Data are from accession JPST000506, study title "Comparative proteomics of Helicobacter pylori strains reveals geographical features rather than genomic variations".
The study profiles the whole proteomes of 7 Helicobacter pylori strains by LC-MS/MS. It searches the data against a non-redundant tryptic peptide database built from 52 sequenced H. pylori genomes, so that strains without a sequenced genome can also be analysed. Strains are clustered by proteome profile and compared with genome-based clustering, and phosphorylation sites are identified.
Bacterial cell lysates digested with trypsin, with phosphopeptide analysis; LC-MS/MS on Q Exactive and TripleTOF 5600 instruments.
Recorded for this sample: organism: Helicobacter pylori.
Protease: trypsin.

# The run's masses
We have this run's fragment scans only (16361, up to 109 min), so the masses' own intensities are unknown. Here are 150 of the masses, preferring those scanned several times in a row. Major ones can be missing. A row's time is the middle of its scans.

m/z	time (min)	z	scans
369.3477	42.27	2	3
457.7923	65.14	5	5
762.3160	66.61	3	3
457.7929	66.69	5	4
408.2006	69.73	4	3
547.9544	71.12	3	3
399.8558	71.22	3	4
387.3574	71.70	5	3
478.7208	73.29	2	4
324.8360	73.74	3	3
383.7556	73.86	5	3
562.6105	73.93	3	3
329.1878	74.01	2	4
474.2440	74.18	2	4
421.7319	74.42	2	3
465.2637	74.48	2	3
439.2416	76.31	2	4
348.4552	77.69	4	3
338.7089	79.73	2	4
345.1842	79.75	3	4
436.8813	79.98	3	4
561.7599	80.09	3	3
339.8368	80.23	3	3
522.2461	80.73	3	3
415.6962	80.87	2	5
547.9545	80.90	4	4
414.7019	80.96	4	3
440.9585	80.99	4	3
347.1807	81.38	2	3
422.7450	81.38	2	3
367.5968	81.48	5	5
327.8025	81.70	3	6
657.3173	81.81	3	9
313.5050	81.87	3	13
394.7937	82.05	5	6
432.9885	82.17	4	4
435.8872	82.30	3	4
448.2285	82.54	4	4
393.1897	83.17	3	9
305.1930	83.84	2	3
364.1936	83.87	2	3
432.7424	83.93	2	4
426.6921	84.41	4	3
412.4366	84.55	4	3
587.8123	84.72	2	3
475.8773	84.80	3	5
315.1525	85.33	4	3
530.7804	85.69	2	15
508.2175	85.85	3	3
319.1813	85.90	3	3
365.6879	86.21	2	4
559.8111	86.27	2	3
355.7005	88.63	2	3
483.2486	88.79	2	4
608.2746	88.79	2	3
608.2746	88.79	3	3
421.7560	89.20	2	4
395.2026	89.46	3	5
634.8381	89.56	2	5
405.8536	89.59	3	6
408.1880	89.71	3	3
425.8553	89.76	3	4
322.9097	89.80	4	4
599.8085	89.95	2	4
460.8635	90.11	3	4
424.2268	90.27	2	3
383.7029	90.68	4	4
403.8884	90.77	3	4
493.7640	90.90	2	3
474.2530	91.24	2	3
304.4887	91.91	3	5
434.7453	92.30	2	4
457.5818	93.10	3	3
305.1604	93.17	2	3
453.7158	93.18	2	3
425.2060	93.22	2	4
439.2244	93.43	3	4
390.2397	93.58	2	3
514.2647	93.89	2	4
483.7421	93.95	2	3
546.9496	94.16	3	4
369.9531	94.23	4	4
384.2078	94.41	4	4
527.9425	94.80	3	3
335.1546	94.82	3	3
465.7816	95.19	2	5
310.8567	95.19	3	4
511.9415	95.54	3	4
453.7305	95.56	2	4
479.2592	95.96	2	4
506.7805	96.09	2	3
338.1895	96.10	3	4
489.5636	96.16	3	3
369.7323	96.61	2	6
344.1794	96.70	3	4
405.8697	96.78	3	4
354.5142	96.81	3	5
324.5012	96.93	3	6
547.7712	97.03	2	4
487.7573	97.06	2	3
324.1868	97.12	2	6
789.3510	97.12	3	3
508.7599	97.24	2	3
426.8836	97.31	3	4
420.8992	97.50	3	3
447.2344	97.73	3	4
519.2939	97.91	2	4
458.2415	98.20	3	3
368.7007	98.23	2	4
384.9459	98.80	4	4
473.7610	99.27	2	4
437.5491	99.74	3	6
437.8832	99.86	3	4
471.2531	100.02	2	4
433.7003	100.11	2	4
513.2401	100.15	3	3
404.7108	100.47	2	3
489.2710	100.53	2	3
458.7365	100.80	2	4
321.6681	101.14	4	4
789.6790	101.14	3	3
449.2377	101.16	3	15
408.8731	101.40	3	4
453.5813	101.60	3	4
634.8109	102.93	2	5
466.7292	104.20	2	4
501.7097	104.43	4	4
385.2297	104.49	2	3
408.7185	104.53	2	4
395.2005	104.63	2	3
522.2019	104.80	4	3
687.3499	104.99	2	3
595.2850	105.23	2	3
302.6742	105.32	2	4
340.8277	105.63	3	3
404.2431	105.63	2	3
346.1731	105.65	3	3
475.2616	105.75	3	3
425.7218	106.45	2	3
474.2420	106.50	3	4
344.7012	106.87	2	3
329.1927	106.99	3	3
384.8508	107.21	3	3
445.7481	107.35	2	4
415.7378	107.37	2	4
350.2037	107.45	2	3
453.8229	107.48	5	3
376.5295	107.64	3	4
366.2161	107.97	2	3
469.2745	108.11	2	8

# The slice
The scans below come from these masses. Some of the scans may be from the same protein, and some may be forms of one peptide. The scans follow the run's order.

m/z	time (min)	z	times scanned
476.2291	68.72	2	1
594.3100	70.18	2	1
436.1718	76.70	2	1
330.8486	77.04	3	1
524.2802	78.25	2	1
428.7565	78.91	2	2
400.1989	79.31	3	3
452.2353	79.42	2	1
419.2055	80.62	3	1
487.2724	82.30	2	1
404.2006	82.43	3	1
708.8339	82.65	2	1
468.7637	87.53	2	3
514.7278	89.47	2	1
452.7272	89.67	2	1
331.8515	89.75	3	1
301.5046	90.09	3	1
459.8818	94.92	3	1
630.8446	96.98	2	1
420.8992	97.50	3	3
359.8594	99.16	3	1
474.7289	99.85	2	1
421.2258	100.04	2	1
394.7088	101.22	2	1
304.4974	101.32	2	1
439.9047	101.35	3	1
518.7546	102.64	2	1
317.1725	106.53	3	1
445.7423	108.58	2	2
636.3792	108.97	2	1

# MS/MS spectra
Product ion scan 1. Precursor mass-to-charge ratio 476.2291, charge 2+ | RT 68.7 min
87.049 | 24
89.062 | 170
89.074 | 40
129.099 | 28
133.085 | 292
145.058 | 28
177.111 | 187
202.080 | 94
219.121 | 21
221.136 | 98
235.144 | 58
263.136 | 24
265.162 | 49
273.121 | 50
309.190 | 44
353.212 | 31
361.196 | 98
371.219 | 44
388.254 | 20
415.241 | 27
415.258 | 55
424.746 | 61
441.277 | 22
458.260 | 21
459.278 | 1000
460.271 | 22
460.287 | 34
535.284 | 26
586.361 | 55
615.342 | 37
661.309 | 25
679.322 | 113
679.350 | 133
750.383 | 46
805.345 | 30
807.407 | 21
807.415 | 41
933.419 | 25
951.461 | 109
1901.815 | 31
Peak assignments:
- b2, 145.058
- b3, 202.080
- b4, 273.121
- y3, 388.254
- y4, 535.284
- y6-CH4SO, 615.342
- y6, 679.350
- y7, 750.383
- b9, 805.345
- y8, 807.407
Possible sequences: {"SGGAGSM(+15.99)LQK": 0.90}
From: Hop family outer membrane protein HopG (hopG, A0AAE7AN09)

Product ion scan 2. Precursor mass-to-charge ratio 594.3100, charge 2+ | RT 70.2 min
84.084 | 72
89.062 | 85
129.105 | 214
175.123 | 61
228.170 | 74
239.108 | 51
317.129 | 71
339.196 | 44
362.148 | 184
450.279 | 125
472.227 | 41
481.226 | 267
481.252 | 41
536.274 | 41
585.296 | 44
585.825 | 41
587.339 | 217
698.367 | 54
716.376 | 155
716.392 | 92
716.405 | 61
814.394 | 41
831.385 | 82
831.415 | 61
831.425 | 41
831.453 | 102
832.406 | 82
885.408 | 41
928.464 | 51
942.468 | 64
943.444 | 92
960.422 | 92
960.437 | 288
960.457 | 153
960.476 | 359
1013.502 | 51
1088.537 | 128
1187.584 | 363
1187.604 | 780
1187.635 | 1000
Peak assignments:
- b2, 228.170
- y3, 450.279
- y8-NH3(2+), 536.274
- precursor-H2O(2+), 585.296
- y4, 587.339
- y5-H2O, 698.367
- y5, 716.376
- y6-NH3, 814.394
- y6, 831.415
- b7, 885.408
- y7-NH3, 943.444
- y7, 960.457
- b8, 1013.502
- y8, 1088.537
Possible sequences: {"VKEDEHFKR": 0.99}
From: Chaperone protein DnaJ (dnaJ, A0AAE7PJU8)

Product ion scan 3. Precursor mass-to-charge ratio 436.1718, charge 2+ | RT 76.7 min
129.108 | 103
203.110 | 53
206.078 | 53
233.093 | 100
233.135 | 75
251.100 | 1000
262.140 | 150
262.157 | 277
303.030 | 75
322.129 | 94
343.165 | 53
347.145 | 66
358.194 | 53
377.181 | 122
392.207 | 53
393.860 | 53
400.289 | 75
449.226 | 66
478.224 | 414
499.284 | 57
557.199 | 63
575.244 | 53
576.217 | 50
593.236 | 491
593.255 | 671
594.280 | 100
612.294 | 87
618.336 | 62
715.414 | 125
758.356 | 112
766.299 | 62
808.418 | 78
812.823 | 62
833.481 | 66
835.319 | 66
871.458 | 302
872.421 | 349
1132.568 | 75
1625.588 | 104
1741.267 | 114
Peak assignments:
- a2, 251.100
- y3, 377.181
- y4, 478.224
- y5-H2O, 575.244
- y5-NH3, 576.217
- y5, 593.255
Possible sequences: {"DYDTDSR": 0.80}
From: NADPH flavin oxidoreductase (frxA, V5SID4), if the peptide is right

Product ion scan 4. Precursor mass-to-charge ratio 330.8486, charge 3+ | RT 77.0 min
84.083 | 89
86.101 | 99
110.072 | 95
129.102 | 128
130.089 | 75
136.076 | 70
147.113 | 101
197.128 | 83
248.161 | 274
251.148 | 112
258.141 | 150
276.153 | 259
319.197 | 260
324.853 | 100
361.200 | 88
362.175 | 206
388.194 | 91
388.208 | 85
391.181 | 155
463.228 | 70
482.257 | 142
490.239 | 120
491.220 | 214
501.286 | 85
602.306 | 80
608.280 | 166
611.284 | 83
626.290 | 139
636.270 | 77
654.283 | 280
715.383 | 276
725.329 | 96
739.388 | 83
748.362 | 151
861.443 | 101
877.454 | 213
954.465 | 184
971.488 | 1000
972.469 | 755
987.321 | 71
Peak assignments:
- immonium H, 110.072
- y1-H2O, 129.102
- y1-NH3, 130.089
- y1, 147.113
- b2, 251.148
- y2-H2O, 258.141
- y2, 276.153
- b3, 388.208
- y3, 391.181
- y4, 490.239
- b4, 501.286
- b6, 715.383
- y7, 877.454
Possible sequences: {"LHHLVDEK": 0.99}
From: Bifunctional DNA-directed RNA polymerase subunit beta-beta' (rpoBC, O25806)

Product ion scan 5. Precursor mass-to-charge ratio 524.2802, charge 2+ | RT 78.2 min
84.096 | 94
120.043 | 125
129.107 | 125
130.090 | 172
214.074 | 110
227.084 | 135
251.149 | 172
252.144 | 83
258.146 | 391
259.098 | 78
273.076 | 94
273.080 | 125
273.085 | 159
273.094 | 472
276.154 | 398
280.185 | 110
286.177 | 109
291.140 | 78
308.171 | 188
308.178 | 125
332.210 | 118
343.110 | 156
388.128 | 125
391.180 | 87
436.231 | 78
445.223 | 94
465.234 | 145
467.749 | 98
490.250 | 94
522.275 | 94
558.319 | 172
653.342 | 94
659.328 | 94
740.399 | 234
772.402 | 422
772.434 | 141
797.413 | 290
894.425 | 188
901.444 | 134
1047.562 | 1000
Peak assignments:
- y2-H2O, 258.146
- y2, 276.154
- b2, 308.171
- y3, 391.180
- b3, 445.223
- y4, 490.250
- b4, 558.319
- y6, 740.399
- b6, 772.402
- b7, 901.444
Possible sequences: {"(+57.02)-LHHLVDEK": 0.35, "LH(+57.02)HLVDEK": 0.25, "LHH(+57.02)LVDEK": 0.15}
The site of the modification is ambiguous.
From: Bifunctional DNA-directed RNA polymerase subunit beta-beta' (rpoBC, O25806), if the peptide is right

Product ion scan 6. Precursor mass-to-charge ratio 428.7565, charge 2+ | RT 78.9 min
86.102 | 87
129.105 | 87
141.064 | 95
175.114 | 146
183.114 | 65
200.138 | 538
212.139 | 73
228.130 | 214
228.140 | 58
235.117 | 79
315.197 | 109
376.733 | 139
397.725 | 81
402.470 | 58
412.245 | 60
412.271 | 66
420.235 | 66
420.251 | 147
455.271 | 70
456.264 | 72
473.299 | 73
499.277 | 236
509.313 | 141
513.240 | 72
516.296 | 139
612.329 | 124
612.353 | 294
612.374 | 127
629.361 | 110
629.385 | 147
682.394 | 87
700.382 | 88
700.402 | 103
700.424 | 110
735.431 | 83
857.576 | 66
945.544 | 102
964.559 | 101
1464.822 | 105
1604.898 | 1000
Peak assignments:
- a2, 200.138
- y5(2+), 315.197
- precursor-NH3(2+), 420.251
- internal-IANR, 455.271
- y4-NH3, 499.277
- y4, 516.296
- y5-NH3, 612.353
- y5, 629.385
- b6, 682.394
Possible sequences: {"NIIANRR": 0.90}
From: Bifunctional DNA-directed RNA polymerase subunit beta-beta' (rpoBC, O25806)

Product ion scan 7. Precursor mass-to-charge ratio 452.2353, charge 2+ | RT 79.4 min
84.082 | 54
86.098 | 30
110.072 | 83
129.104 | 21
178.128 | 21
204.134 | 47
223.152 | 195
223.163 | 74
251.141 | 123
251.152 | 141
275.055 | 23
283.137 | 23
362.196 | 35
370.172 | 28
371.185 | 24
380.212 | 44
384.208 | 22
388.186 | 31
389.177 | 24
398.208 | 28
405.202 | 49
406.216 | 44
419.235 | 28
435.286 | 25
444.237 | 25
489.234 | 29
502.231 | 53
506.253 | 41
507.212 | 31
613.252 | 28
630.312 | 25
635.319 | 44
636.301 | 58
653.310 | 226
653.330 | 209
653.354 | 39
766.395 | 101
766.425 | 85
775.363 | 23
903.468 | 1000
Peak assignments:
- immonium K-NH3, 84.082
- immonium L/I, 86.098
- immonium H, 110.072
- y2, 204.134
- a2, 223.152
- b2, 251.152
- b7-H2O(2+), 370.172
- b3-H2O, 380.212
- y4-NH3, 388.186
- y4, 405.202
- y5-NH3, 489.234
- y5, 506.253
- y6-H2O, 635.319
- y6-NH3, 636.301
- y6, 653.330
- y7, 766.395
- precursor, 903.468
Possible sequences: {"HIFTSNGK": 0.99}
From: L-lactate permease (BB432_06610, A0AAX0RJG7)

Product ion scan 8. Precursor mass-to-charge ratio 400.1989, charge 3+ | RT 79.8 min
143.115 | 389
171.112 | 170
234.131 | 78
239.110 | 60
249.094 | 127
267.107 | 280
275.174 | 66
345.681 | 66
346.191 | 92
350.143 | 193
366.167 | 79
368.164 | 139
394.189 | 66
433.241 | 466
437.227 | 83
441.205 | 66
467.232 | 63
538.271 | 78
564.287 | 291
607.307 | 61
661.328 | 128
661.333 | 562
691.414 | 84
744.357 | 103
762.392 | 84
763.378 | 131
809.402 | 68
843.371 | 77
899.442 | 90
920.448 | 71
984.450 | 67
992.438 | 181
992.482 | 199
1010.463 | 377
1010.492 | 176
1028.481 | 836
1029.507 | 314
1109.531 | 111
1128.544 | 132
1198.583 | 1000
Peak assignments:
- a2, 143.115
- b2, 171.112
- internal-EH, 267.107
- y2, 275.174
- y4, 433.241
- b5, 538.271
- y5, 564.287
- y6, 661.333
- y7-H2O, 744.357
- y7, 762.392
- y8, 899.442
- y9-H2O, 1010.463
- y9, 1028.481
- y10-H2O, 1109.531
- precursor, 1198.583
Possible sequences: {"AVEHTPMSAQK": 0.99}
From: SPOR domain-containing protein (F7218_00255, A0A7K1NY59)

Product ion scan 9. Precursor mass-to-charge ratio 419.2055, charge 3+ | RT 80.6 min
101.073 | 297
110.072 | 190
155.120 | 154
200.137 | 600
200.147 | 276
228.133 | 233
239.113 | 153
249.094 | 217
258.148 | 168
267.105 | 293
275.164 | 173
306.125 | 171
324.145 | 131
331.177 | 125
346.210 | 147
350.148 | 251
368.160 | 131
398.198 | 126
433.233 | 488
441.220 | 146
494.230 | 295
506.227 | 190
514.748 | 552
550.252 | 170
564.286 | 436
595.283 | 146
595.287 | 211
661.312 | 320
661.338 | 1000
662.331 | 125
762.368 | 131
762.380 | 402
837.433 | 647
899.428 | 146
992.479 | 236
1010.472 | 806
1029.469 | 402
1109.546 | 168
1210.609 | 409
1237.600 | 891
Against scan 8, this peptide measures about 57.02 Da heavier. Recurring here: scan 8's y4, y5, y6, y7 and y8. Shifted by that mass: that scan's b2 to 228.133, b5 to 595.283.
Peak assignments:
- a1, 101.073
- immonium H, 110.072
- a2, 200.137
- b2, 228.133
- internal-HT, 239.113
- y2-NH3, 258.148
- y6(2+), 331.177
- y3, 346.210
- y4, 433.233
- y8-H2O(2+), 441.220
- b4, 494.230
- y9-NH3(2+), 506.227
- y9(2+), 514.748
- y5, 564.286
- b5, 595.283
- y6, 661.338
- y7, 762.380
- y8, 899.428
- y9-H2O, 1010.472
- y10-H2O, 1109.546
Possible sequences: {"(+57.02)-AVEHTPMSAQK": 0.70}
From: SPOR domain-containing protein (F7218_00255, A0A7K1NY59), if the peptide is right

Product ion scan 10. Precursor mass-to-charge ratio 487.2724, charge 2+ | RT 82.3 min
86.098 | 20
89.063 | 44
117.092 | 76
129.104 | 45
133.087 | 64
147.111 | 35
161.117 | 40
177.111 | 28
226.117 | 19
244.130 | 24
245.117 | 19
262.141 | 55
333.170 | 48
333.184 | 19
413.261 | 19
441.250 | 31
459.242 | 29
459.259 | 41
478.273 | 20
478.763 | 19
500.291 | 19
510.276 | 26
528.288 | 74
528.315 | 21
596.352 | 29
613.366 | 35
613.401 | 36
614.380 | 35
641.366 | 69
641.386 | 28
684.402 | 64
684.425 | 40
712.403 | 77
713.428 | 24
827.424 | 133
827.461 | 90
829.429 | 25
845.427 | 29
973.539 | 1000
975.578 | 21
Peak assignments:
- immonium L/I, 86.098
- y1, 147.111
- y2-H2O, 244.130
- y2-NH3, 245.117
- y2, 262.141
- y3, 333.184
- a4, 413.261
- b4, 441.250
- precursor-H2O(2+), 478.273
- precursor-NH3(2+), 478.763
- a5, 500.291
- b5-H2O, 510.276
- b5, 528.288
- b6, 641.366
- b7, 712.403
- b8, 827.424
- precursor, 973.539
Possible sequences: {"RQGVSIADK": 0.99}
From: Bifunctional DNA-directed RNA polymerase subunit beta-beta' (rpoBC, O25806)

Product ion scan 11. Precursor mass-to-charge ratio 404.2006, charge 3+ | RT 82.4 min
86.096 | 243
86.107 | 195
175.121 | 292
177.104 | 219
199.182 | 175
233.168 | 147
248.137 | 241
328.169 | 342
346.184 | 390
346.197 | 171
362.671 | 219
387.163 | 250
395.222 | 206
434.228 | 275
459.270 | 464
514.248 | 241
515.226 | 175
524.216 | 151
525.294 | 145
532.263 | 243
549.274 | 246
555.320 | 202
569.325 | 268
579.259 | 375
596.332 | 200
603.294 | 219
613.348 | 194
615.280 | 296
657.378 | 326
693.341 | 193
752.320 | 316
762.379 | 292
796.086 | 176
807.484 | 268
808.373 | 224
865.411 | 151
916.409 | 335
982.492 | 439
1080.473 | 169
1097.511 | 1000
Peak assignments:
- immonium L/I, 86.096
- y1, 175.121
- y8(3+), 328.169
- y3, 346.184
- internal-DDR, 387.163
- y7(2+), 434.228
- y4, 459.270
- y5, 596.332
- b5, 615.280
- y6-H2O, 693.341
- b6, 752.320
- b7, 865.411
- y8, 982.492
- y9-NH3, 1080.473
- y9, 1097.511
Possible sequences: {"IDDRDHLGNR": 0.99}
From: Bifunctional DNA-directed RNA polymerase subunit beta-beta' (rpoBC, O25806)

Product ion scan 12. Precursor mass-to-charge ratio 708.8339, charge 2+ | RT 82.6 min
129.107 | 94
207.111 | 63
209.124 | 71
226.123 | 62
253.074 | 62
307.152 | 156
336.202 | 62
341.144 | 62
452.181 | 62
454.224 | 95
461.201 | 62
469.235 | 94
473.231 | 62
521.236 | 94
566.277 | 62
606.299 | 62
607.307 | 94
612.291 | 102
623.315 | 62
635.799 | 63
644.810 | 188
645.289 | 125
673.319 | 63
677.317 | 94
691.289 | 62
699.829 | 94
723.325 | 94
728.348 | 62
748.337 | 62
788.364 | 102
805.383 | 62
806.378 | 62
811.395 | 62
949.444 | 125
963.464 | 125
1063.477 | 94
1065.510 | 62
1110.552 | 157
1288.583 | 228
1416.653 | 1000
Peak assignments:
- b2-NH3, 209.124
- b3-H2O, 336.202
- b4, 469.235
- b9-H2O(2+), 473.231
- b5, 606.299
- y5, 612.291
- precursor-H2O(2+), 699.829
- y6-NH3, 723.325
- b7-NH3, 788.364
- b7, 805.383
- b9, 963.464
- y9, 1063.477
- b10, 1110.552
- y11, 1288.583
Possible sequences: {"KPQDHAQASFC(+57.02)K": 0.99}
From: Methionyl-tRNA formyltransferase (fmt, A0A7K1P195)

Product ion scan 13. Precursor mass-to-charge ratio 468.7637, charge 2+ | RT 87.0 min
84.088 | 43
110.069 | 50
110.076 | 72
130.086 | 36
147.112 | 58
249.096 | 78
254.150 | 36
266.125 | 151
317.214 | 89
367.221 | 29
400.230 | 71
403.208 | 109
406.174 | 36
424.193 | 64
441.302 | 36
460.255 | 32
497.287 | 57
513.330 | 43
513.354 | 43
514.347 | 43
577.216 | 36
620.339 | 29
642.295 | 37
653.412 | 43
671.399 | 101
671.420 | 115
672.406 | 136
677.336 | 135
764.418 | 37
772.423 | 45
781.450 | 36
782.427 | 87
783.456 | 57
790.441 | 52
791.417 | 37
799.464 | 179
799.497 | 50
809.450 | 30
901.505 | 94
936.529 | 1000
Peak assignments:
- immonium H, 110.069
- y1-NH3, 130.086
- y1, 147.112
- b2-NH3, 249.096
- internal-PVG, 254.150
- b2, 266.125
- y3, 317.214
- y8(2+), 400.230
- b4-H2O, 406.174
- b4, 424.193
- precursor-NH3(2+), 460.255
- y5, 513.330
- y7, 671.399
- b7, 677.336
- b8-H2O, 772.423
- y8-H2O, 781.450
- y8-NH3, 782.427
- y8, 799.464
Possible sequences: {"HQGTPVGLK": 0.99}
From: Large ribosomal subunit protein bL25 (rplY, P56078)

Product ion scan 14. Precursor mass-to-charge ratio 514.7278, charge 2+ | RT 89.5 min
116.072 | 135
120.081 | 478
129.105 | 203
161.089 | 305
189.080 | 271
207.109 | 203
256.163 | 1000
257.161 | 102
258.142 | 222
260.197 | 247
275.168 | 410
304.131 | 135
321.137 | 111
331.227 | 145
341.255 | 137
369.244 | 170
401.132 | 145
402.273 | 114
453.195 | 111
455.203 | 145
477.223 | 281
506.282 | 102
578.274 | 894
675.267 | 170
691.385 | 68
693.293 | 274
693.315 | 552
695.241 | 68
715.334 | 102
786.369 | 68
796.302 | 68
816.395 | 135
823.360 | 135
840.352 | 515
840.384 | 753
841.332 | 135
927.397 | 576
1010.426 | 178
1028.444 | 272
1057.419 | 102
Peak assignments:
- immonium F, 120.081
- a2, 161.089
- y2-H2O, 257.161
- y2-NH3, 258.142
- y2, 275.168
- y8-H2O(2+), 455.203
- y4, 477.223
- y5, 578.274
- y6, 693.315
- y7-NH3, 823.360
- y7, 840.384
- y8, 927.397
- precursor, 1028.444
Possible sequences: {"TSFDTSDQK": 0.99}
From: Type I restriction enzyme endonuclease subunit (HK440_03370, A0AAE7ANQ1)

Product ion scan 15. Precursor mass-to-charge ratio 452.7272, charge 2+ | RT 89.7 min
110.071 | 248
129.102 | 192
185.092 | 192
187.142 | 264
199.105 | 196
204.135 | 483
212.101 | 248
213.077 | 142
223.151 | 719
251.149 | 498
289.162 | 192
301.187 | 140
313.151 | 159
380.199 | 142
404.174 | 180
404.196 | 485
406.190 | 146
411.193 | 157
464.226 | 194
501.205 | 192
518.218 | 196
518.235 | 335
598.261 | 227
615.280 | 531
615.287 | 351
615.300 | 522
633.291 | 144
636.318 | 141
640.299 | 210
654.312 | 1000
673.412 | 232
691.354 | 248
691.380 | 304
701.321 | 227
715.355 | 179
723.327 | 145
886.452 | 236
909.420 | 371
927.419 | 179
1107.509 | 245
Peak assignments:
- immonium H, 110.071
- y1-H2O, 129.102
- y2, 204.135
- a2, 223.151
- b2, 251.149
- y4, 406.190
- y6, 654.312
- b6, 701.321
Possible sequences: {"HIFTSN(+0.98)GK": 0.25}
From: L-lactate permease (BB432_06610, A0AAX0RJG7), if the peptide is right

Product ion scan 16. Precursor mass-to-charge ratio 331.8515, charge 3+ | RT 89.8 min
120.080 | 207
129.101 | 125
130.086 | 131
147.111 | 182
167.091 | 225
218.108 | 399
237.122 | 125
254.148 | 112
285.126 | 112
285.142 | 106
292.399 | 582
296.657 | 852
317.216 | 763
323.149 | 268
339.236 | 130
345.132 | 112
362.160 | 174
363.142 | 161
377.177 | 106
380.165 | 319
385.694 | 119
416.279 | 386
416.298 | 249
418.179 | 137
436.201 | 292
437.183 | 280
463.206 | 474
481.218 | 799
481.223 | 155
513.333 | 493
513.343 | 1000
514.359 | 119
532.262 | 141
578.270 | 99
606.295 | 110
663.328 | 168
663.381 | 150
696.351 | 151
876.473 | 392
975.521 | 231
Against scan 13, the neutral mass is about 57.02 Da heavier. Shared peaks include scan 13's y1, y3 and y5. Moved by the same mass: scan 13's b2 to 323.149, b4 to 481.218.
Peak assignments:
- y1-H2O, 129.101
- y1-NH3, 130.086
- y1, 147.111
- a1, 167.091
- internal-PVG, 254.148
- y3, 317.216
- b2, 323.149
- b3-H2O, 362.160
- b3-NH3, 363.142
- b3, 380.165
- y4, 416.279
- b4-H2O, 463.206
- b4, 481.218
- y5, 513.343
- b5, 578.270
Possible sequences: {"(+57.02)-HQGTPVGLK": 0.70}
From: Large ribosomal subunit protein bL25 (rplY, P56078), if the peptide is right

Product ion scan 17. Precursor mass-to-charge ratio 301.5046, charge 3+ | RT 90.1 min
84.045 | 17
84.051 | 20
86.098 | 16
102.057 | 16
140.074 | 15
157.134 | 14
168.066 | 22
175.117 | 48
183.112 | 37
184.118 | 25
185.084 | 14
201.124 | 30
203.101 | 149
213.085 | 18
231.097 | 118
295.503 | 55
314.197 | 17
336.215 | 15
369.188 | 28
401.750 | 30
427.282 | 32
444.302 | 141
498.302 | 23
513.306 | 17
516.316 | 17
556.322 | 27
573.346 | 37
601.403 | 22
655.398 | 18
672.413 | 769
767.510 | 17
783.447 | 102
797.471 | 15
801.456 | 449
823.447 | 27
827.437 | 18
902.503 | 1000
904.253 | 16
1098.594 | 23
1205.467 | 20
Peak assignments:
- immonium E-H2O, 84.045
- y1, 175.117
- a2, 203.101
- b2-H2O, 213.085
- b2, 231.097
- precursor-H2O(3+), 295.503
- y2-NH3, 314.197
- y3, 444.302
- internal-VEIR, 498.302
- y4-NH3, 556.322
- y4, 573.346
- y5, 672.413
- y6-H2O, 783.447
- y6, 801.456
- precursor, 902.503
Possible sequences: {"TEVEIRR": 0.99}
From: Protein VdlD (vdlD, P0A0Q7)

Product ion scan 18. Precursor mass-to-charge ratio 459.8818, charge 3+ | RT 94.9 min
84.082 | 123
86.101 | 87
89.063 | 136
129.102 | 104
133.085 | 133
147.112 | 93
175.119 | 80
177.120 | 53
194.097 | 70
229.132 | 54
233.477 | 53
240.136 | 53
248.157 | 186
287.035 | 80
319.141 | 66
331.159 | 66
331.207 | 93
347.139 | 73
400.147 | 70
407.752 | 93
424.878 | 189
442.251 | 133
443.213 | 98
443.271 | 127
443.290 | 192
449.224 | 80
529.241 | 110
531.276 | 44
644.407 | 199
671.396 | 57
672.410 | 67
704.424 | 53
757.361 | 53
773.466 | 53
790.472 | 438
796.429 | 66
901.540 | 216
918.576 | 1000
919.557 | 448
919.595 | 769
Peak assignments: -
Possible sequences: none found

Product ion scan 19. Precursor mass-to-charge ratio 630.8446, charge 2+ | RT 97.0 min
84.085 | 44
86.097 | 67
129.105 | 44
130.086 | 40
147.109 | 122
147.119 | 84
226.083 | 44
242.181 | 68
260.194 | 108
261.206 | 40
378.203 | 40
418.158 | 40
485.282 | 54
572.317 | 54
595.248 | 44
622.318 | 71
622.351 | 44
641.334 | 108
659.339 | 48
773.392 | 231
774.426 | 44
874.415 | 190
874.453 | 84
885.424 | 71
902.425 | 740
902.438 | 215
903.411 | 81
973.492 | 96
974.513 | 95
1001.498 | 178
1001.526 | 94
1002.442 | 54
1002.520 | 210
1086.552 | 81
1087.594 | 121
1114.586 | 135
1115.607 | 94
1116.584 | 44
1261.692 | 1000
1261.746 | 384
Peak assignments:
- immonium L/I, 86.097
- y1-NH3, 130.086
- y2, 260.194
- internal-SSNE, 418.158
- b4, 485.282
- b5, 572.317
- b6-H2O, 641.334
- b6, 659.339
- b7, 773.392
- b8, 902.438
- y9-H2O, 973.492
- b9, 1001.498
- b10, 1114.586
Possible sequences: {"RLSQSSNEVIK": 0.99}
From: 50S ribosomal protein L22 (HK440_03265, A0AAE7DU84)

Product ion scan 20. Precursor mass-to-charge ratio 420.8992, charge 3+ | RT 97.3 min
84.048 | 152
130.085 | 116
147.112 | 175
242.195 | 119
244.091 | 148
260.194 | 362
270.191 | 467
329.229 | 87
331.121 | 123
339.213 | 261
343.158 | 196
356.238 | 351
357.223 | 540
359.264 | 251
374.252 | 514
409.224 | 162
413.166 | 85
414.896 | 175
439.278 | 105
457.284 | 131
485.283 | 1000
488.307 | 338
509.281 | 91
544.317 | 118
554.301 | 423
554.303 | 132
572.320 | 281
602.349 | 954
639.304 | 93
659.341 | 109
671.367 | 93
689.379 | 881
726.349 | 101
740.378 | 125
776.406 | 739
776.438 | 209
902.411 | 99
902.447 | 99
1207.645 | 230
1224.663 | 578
Same neutral mass as scan 19, in a different charge state and at about the same time. The peaks in common include that scan's b4, b5, b6 and y2.
Peak assignments:
- y1-NH3, 130.085
- y1, 147.112
- a2, 242.195
- internal-NE, 244.091
- y2, 260.194
- b2, 270.191
- a3, 329.229
- internal-SNE, 331.121
- b3-H2O, 339.213
- internal-NEV, 343.158
- b3, 357.223
- y3, 359.264
- precursor-H2O(3+), 414.896
- a4, 457.284
- b4, 485.283
- y4, 488.307
- a5, 544.317
- b5-H2O, 554.303
- b5, 572.320
- y5, 602.349
- b6, 659.341
- y6-H2O, 671.367
- y6, 689.379
- y7, 776.406
Possible sequences: {"RLSQSSNEVIK": 0.95}
From: 50S ribosomal protein L22 (HK440_03265, A0AAE7DU84)

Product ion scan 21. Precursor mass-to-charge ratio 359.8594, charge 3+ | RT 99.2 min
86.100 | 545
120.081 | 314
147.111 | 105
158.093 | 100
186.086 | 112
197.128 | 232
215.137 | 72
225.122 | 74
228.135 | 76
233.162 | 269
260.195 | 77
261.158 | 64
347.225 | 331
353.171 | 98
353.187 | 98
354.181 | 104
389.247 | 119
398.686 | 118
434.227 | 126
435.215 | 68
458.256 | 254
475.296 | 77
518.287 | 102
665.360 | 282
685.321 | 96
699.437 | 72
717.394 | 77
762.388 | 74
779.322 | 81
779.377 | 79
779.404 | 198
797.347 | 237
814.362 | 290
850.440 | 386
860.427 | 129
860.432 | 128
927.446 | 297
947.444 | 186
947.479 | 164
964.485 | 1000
Peak assignments:
- immonium F, 120.081
- y1, 147.111
- internal-NA-CO, 158.093
- internal-NA, 186.086
- b2, 228.135
- precursor-NH3(3+), 354.181
- y3, 389.247
- y4, 518.287
- y5, 665.360
- y6-NH3, 762.388
- y6, 779.404
- y7, 850.440
- y8-NH3, 947.444
- y8, 964.485
Possible sequences: {"INANFENKK": 0.99}
From: a variant or close relative of Probable chromosome-partitioning protein ParB (parB, O25758)

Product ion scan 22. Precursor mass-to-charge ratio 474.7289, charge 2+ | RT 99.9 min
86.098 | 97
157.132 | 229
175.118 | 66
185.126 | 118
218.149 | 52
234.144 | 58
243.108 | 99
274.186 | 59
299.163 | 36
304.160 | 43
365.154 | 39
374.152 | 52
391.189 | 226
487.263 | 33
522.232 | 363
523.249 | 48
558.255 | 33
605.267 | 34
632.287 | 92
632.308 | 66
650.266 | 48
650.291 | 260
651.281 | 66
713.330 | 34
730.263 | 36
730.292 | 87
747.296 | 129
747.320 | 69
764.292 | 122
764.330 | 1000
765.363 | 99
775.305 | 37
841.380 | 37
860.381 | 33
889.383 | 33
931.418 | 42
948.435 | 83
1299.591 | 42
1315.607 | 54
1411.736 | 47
Peak assignments:
- immonium L/I, 86.098
- a2, 157.132
- y1, 175.118
- b2, 185.126
- internal-NQ, 243.108
- y2, 304.160
- y6-NH3(2+), 374.152
- y3, 391.189
- y4, 522.232
- y5-H2O, 632.287
- y5, 650.291
- y6-NH3, 747.296
- y6, 764.330
- y7-NH3, 860.381
Possible sequences: {"ALNQMSER": 0.99}
From: RNA polymerase sigma factor FliA (C2842_05320, A0A2J9KID2)

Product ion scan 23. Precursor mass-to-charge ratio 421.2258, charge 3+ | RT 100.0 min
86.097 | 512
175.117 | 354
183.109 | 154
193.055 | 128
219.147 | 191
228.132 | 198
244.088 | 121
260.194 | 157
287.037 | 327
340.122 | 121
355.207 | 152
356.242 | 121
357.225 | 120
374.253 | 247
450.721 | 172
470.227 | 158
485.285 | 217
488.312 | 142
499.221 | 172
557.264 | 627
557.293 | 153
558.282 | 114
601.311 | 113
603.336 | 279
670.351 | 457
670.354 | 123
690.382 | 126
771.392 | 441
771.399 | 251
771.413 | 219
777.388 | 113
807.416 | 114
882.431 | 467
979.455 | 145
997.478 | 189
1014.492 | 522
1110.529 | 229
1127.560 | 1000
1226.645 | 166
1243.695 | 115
Relative to scan 20, this peptide measures about 0.98 Da heavier. Recurring here: that scan's b3, b4, y2 and y4. Shifted by that mass: that scan's y5 to 603.336, y7 to 777.388.
Peak assignments:
- immonium L/I, 86.097
- y2, 260.194
- b3, 357.225
- b4, 485.285
- y4, 488.312
- b10(2+), 558.282
- y5, 603.336
- y7, 777.388
Possible sequences: {"RLSQSSN(+0.98)EVIK": 0.65}
From: 50S ribosomal protein L22 (HK440_03265, A0AAE7DU84), if the peptide is right

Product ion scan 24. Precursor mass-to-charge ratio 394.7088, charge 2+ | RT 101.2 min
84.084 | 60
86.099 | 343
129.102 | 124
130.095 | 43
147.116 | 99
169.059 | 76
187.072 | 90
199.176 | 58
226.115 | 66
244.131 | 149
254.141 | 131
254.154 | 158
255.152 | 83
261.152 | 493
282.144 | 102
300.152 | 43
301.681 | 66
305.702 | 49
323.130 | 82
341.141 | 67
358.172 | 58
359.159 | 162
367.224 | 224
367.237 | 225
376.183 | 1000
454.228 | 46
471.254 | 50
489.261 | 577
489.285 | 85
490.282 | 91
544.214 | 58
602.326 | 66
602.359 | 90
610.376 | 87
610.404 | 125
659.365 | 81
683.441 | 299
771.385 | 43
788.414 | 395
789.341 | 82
Peak assignments:
- immonium L/I, 86.099
- y1-H2O, 129.102
- b2-H2O, 169.059
- b2, 187.072
- y2-NH3, 244.131
- y2, 261.152
- b3-H2O, 282.144
- b3, 300.152
- y5(2+), 301.681
- y3-H2O, 358.172
- y3-NH3, 359.159
- y3, 376.183
- y4-H2O, 471.254
- y4, 489.261
- y5, 602.359
- y6, 659.365
- precursor, 788.414
Possible sequences: {"EGIIDNK": 0.98}
From: Type I restriction enzyme endonuclease subunit (HK440_03370, A0AAE7ANQ1)

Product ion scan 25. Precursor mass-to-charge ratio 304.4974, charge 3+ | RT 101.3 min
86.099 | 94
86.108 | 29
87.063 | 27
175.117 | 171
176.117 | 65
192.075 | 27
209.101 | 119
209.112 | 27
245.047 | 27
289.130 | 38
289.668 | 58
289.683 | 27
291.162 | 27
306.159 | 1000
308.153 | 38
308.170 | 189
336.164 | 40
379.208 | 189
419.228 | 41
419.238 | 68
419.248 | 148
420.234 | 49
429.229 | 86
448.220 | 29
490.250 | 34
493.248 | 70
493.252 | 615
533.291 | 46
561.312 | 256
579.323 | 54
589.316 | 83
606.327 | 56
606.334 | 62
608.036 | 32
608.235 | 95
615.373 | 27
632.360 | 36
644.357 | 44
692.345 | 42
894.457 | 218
Peak assignments:
- immonium L/I, 86.099
- y1, 175.117
- b2, 209.101
- y2-NH3, 289.130
- y2, 306.159
- b3, 308.170
- b4, 379.208
- y3, 419.248
- b5, 493.252
- y4, 533.291
- b6-NH3, 589.316
- b6, 606.334
Possible sequences: {"AHVANIMR": 0.90}
From: Probable chromosome-partitioning protein ParB (parB, O25758)

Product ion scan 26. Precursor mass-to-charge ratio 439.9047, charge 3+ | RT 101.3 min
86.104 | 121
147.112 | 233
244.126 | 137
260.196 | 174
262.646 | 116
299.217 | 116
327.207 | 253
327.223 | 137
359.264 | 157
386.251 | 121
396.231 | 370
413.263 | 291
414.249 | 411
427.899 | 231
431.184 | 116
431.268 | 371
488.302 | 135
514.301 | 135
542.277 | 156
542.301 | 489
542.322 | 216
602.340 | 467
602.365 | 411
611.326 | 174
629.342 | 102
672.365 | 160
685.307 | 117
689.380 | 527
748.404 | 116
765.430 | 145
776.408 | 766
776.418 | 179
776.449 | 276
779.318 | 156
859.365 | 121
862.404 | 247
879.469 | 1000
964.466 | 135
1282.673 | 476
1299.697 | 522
Against scan 20, this peptide measures about 57.02 Da heavier. Shared peaks include scan 20's y1, y2, y3, y4, y5, y6 and y7. Moved by the same mass: that scan's b3 to 414.249, b4 to 542.301, b5 to 629.342.
Peak assignments:
- y1, 147.112
- y2, 260.196
- b4-H2O(2+), 262.646
- a2, 299.217
- y3, 359.264
- a3, 386.251
- b3-H2O, 396.231
- b3, 414.249
- y4, 488.302
- b4, 542.301
- y5, 602.340
- b5-H2O, 611.326
- b5, 629.342
- y6-NH3, 672.365
- y6, 689.380
- y7, 776.418
Possible sequences: {"(+57.02)-RLSQSSNEVIK": 0.75}
From: 50S ribosomal protein L22 (HK440_03265, A0AAE7DU84), if the peptide is right

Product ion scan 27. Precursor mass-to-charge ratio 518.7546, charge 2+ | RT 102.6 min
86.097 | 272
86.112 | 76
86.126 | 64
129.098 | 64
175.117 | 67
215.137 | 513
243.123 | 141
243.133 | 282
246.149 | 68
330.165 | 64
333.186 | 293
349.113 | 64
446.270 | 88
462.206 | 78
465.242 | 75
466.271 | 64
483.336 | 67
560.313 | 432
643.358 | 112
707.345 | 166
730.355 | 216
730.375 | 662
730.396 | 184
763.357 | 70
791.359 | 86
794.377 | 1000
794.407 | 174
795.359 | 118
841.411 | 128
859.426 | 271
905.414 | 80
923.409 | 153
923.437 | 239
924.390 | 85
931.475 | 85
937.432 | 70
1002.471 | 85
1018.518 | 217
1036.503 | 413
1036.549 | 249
Peak assignments:
- immonium L/I, 86.097
- y1, 175.117
- a2, 215.137
- b2, 243.133
- b3, 330.165
- y3, 333.186
- y4, 446.270
- y5, 560.313
- y6, 707.345
- a7, 763.357
- b7, 791.359
- y7, 794.377
- y8-CH4SO, 859.426
- y8-H2O, 905.414
- precursor, 1036.503
Possible sequences: {"IESM(+15.99)NLSAR": 0.99}
From: DNA-directed RNA polymerase subunit alpha (rpoA, P56001)

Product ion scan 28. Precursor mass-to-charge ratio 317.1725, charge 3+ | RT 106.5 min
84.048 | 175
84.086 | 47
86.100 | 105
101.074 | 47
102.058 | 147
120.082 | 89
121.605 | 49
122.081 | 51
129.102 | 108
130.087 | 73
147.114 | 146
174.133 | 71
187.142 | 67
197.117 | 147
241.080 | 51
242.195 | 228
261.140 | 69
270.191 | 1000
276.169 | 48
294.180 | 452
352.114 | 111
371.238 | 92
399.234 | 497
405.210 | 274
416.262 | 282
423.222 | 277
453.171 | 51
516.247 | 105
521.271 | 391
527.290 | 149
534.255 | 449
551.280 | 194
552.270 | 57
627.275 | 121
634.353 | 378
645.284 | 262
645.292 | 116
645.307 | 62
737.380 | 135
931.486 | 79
Peak assignments:
- immonium F, 120.082
- y1-H2O, 129.102
- y1-NH3, 130.087
- y1, 147.114
- a2, 242.195
- b2, 270.191
- y2-H2O, 276.169
- y2, 294.180
- a3, 371.238
- b3, 399.234
- y3-H2O, 405.210
- y3, 423.222
- b4, 527.290
- y4-NH3, 534.255
- y4, 551.280
Possible sequences: {"RLEQEFK": 0.99}
From: DNA polymerase I (polA, P56105)

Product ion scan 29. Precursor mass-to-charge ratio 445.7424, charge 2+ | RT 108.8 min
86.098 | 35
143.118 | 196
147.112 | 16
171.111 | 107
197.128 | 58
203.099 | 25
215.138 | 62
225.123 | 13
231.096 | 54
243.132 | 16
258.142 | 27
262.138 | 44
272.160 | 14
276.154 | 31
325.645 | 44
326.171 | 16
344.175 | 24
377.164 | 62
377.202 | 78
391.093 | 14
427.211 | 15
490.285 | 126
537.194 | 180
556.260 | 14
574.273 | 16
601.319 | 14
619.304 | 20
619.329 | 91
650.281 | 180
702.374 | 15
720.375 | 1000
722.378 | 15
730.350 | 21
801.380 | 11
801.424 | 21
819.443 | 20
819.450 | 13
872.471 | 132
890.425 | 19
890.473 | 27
Peak assignments:
- immonium L/I, 86.098
- a2, 143.118
- y1, 147.112
- b2, 171.111
- internal-LT-H2O, 197.128
- internal-LT, 215.138
- internal-EL-H2O, 225.123
- internal-TE, 231.096
- internal-EL, 243.132
- y2-H2O, 258.142
- b3, 272.160
- y2, 276.154
- y3, 377.202
- y4, 490.285
- y5-H2O, 601.319
- y5, 619.329
- y6, 720.375
- y7-H2O, 801.424
- y7, 819.443
- precursor, 890.473
Possible sequences: {"AVTELTEK": 0.99}
From: Neuraminyllactose-binding hemagglutinin (HPKE_06580, A0A7G1HMQ8)

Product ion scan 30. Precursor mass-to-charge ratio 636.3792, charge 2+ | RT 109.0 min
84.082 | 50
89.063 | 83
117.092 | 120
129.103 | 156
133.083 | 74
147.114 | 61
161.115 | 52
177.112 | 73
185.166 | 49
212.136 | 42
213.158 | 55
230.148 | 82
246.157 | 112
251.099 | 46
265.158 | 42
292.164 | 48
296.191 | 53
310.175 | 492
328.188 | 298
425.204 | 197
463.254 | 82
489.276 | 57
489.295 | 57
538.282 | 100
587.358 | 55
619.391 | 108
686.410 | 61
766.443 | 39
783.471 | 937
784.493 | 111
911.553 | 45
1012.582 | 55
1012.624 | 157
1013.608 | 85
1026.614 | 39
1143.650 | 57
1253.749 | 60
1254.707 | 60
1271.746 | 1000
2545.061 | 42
Peak assignments:
- immonium K-NH3, 84.082
- y2, 246.157
- b4, 489.276
- y5, 587.358
- y6, 686.410
- y7-NH3, 766.443
- y7, 783.471
- y8, 911.553
- y9, 1012.624
- b9, 1026.614
- y10, 1143.650
- precursor, 1271.746
Possible sequences: {"KMTKPVVIEAR": 0.90}
From: SPOR domain-containing protein (F7218_00255, A0A7K1NY59)

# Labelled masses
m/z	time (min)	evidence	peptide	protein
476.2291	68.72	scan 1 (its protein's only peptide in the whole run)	SGGAGSM(+15.99)LQK	hopG (rests on one peptide)
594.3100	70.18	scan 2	VKEDEHFKR	dnaJ
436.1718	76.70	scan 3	DYDTDSR (uncertain)	frxA, if the peptide is right
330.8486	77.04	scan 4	LHHLVDEK	rpoBC
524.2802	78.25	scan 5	(+57.02)-LHHLVDEK (only a guess)	rpoBC, if the peptide is right
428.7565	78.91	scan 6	NIIANRR	rpoBC
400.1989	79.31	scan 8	AVEHTPMSAQK	SPOR domain-containing protein (A0A7K1NY59)
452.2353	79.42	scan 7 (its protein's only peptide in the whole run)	HIFTSNGK	L-lactate permease (A0AAX0RJG7) (rests on one peptide)
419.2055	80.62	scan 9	(+57.02)-AVEHTPMSAQK (uncertain)	SPOR domain-containing protein (A0A7K1NY59), if the peptide is right
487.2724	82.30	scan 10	RQGVSIADK	rpoBC
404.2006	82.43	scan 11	IDDRDHLGNR	rpoBC
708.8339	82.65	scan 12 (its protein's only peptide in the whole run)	KPQDHAQASFC(+57.02)K	fmt (rests on one peptide)
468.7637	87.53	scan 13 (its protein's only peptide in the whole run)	HQGTPVGLK	rplY (rests on one peptide)
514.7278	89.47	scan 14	TSFDTSDQK	Type I restriction enzyme endonuclease subunit (A0AAE7ANQ1)
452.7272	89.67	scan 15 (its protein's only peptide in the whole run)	HIFTSN(+0.98)GK (only a guess)	L-lactate permease (A0AAX0RJG7), if the peptide is right (rests on one peptide)
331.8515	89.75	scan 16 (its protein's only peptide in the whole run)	(+57.02)-HQGTPVGLK (uncertain)	rplY, if the peptide is right (rests on one peptide)
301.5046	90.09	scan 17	TEVEIRR	vdlD
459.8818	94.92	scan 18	unknown	-
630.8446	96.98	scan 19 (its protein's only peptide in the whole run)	RLSQSSNEVIK	50S ribosomal protein L22 (A0AAE7DU84) (rests on one peptide)
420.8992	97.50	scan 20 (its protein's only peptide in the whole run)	RLSQSSNEVIK	50S ribosomal protein L22 (A0AAE7DU84) (rests on one peptide)
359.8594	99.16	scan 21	INANFENKK	a variant or close relative of parB
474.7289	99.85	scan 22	ALNQMSER	RNA polymerase sigma factor FliA (A0A2J9KID2)
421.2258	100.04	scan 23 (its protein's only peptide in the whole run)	RLSQSSN(+0.98)EVIK (uncertain)	50S ribosomal protein L22 (A0AAE7DU84), if the peptide is right (rests on one peptide)
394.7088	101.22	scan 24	EGIIDNK	Type I restriction enzyme endonuclease subunit (A0AAE7ANQ1)
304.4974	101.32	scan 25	AHVANIMR	parB
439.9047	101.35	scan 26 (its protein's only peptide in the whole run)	(+57.02)-RLSQSSNEVIK (uncertain)	50S ribosomal protein L22 (A0AAE7DU84), if the peptide is right (rests on one peptide)
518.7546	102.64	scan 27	IESM(+15.99)NLSAR	rpoA
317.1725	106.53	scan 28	RLEQEFK	polA
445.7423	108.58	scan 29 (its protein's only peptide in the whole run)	AVTELTEK	Neuraminyllactose-binding hemagglutinin (A0A7G1HMQ8) (rests on one peptide)
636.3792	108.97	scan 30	KMTKPVVIEAR	SPOR domain-containing protein (A0A7K1NY59)

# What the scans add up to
- Scans 4, 6, 10 and 11: 4 peptides of Bifunctional DNA-directed RNA polymerase subunit beta-beta' (rpoBC, O25806). These scans cover residues 454-463, 1267-1274, 2338-2344 and 2753-2761 of its 2890 residues. Scan 5 may belong here too.
- Scans 8 and 30: 2 peptides of SPOR domain-containing protein (F7218_00255, A0A7K1NY59). These scans cover residues 133-143 and 259-269 of its 269 residues. Scan 9 may belong here too.
- Scans 14 and 24: 2 peptides of Type I restriction enzyme endonuclease subunit (HK440_03370, A0AAE7ANQ1). These scans cover residues 495-501 and 612-620 of its 998 residues.
- Scans 21 and 25: 2 peptides of Probable chromosome-partitioning protein ParB (parB, O25758) or of its close relatives.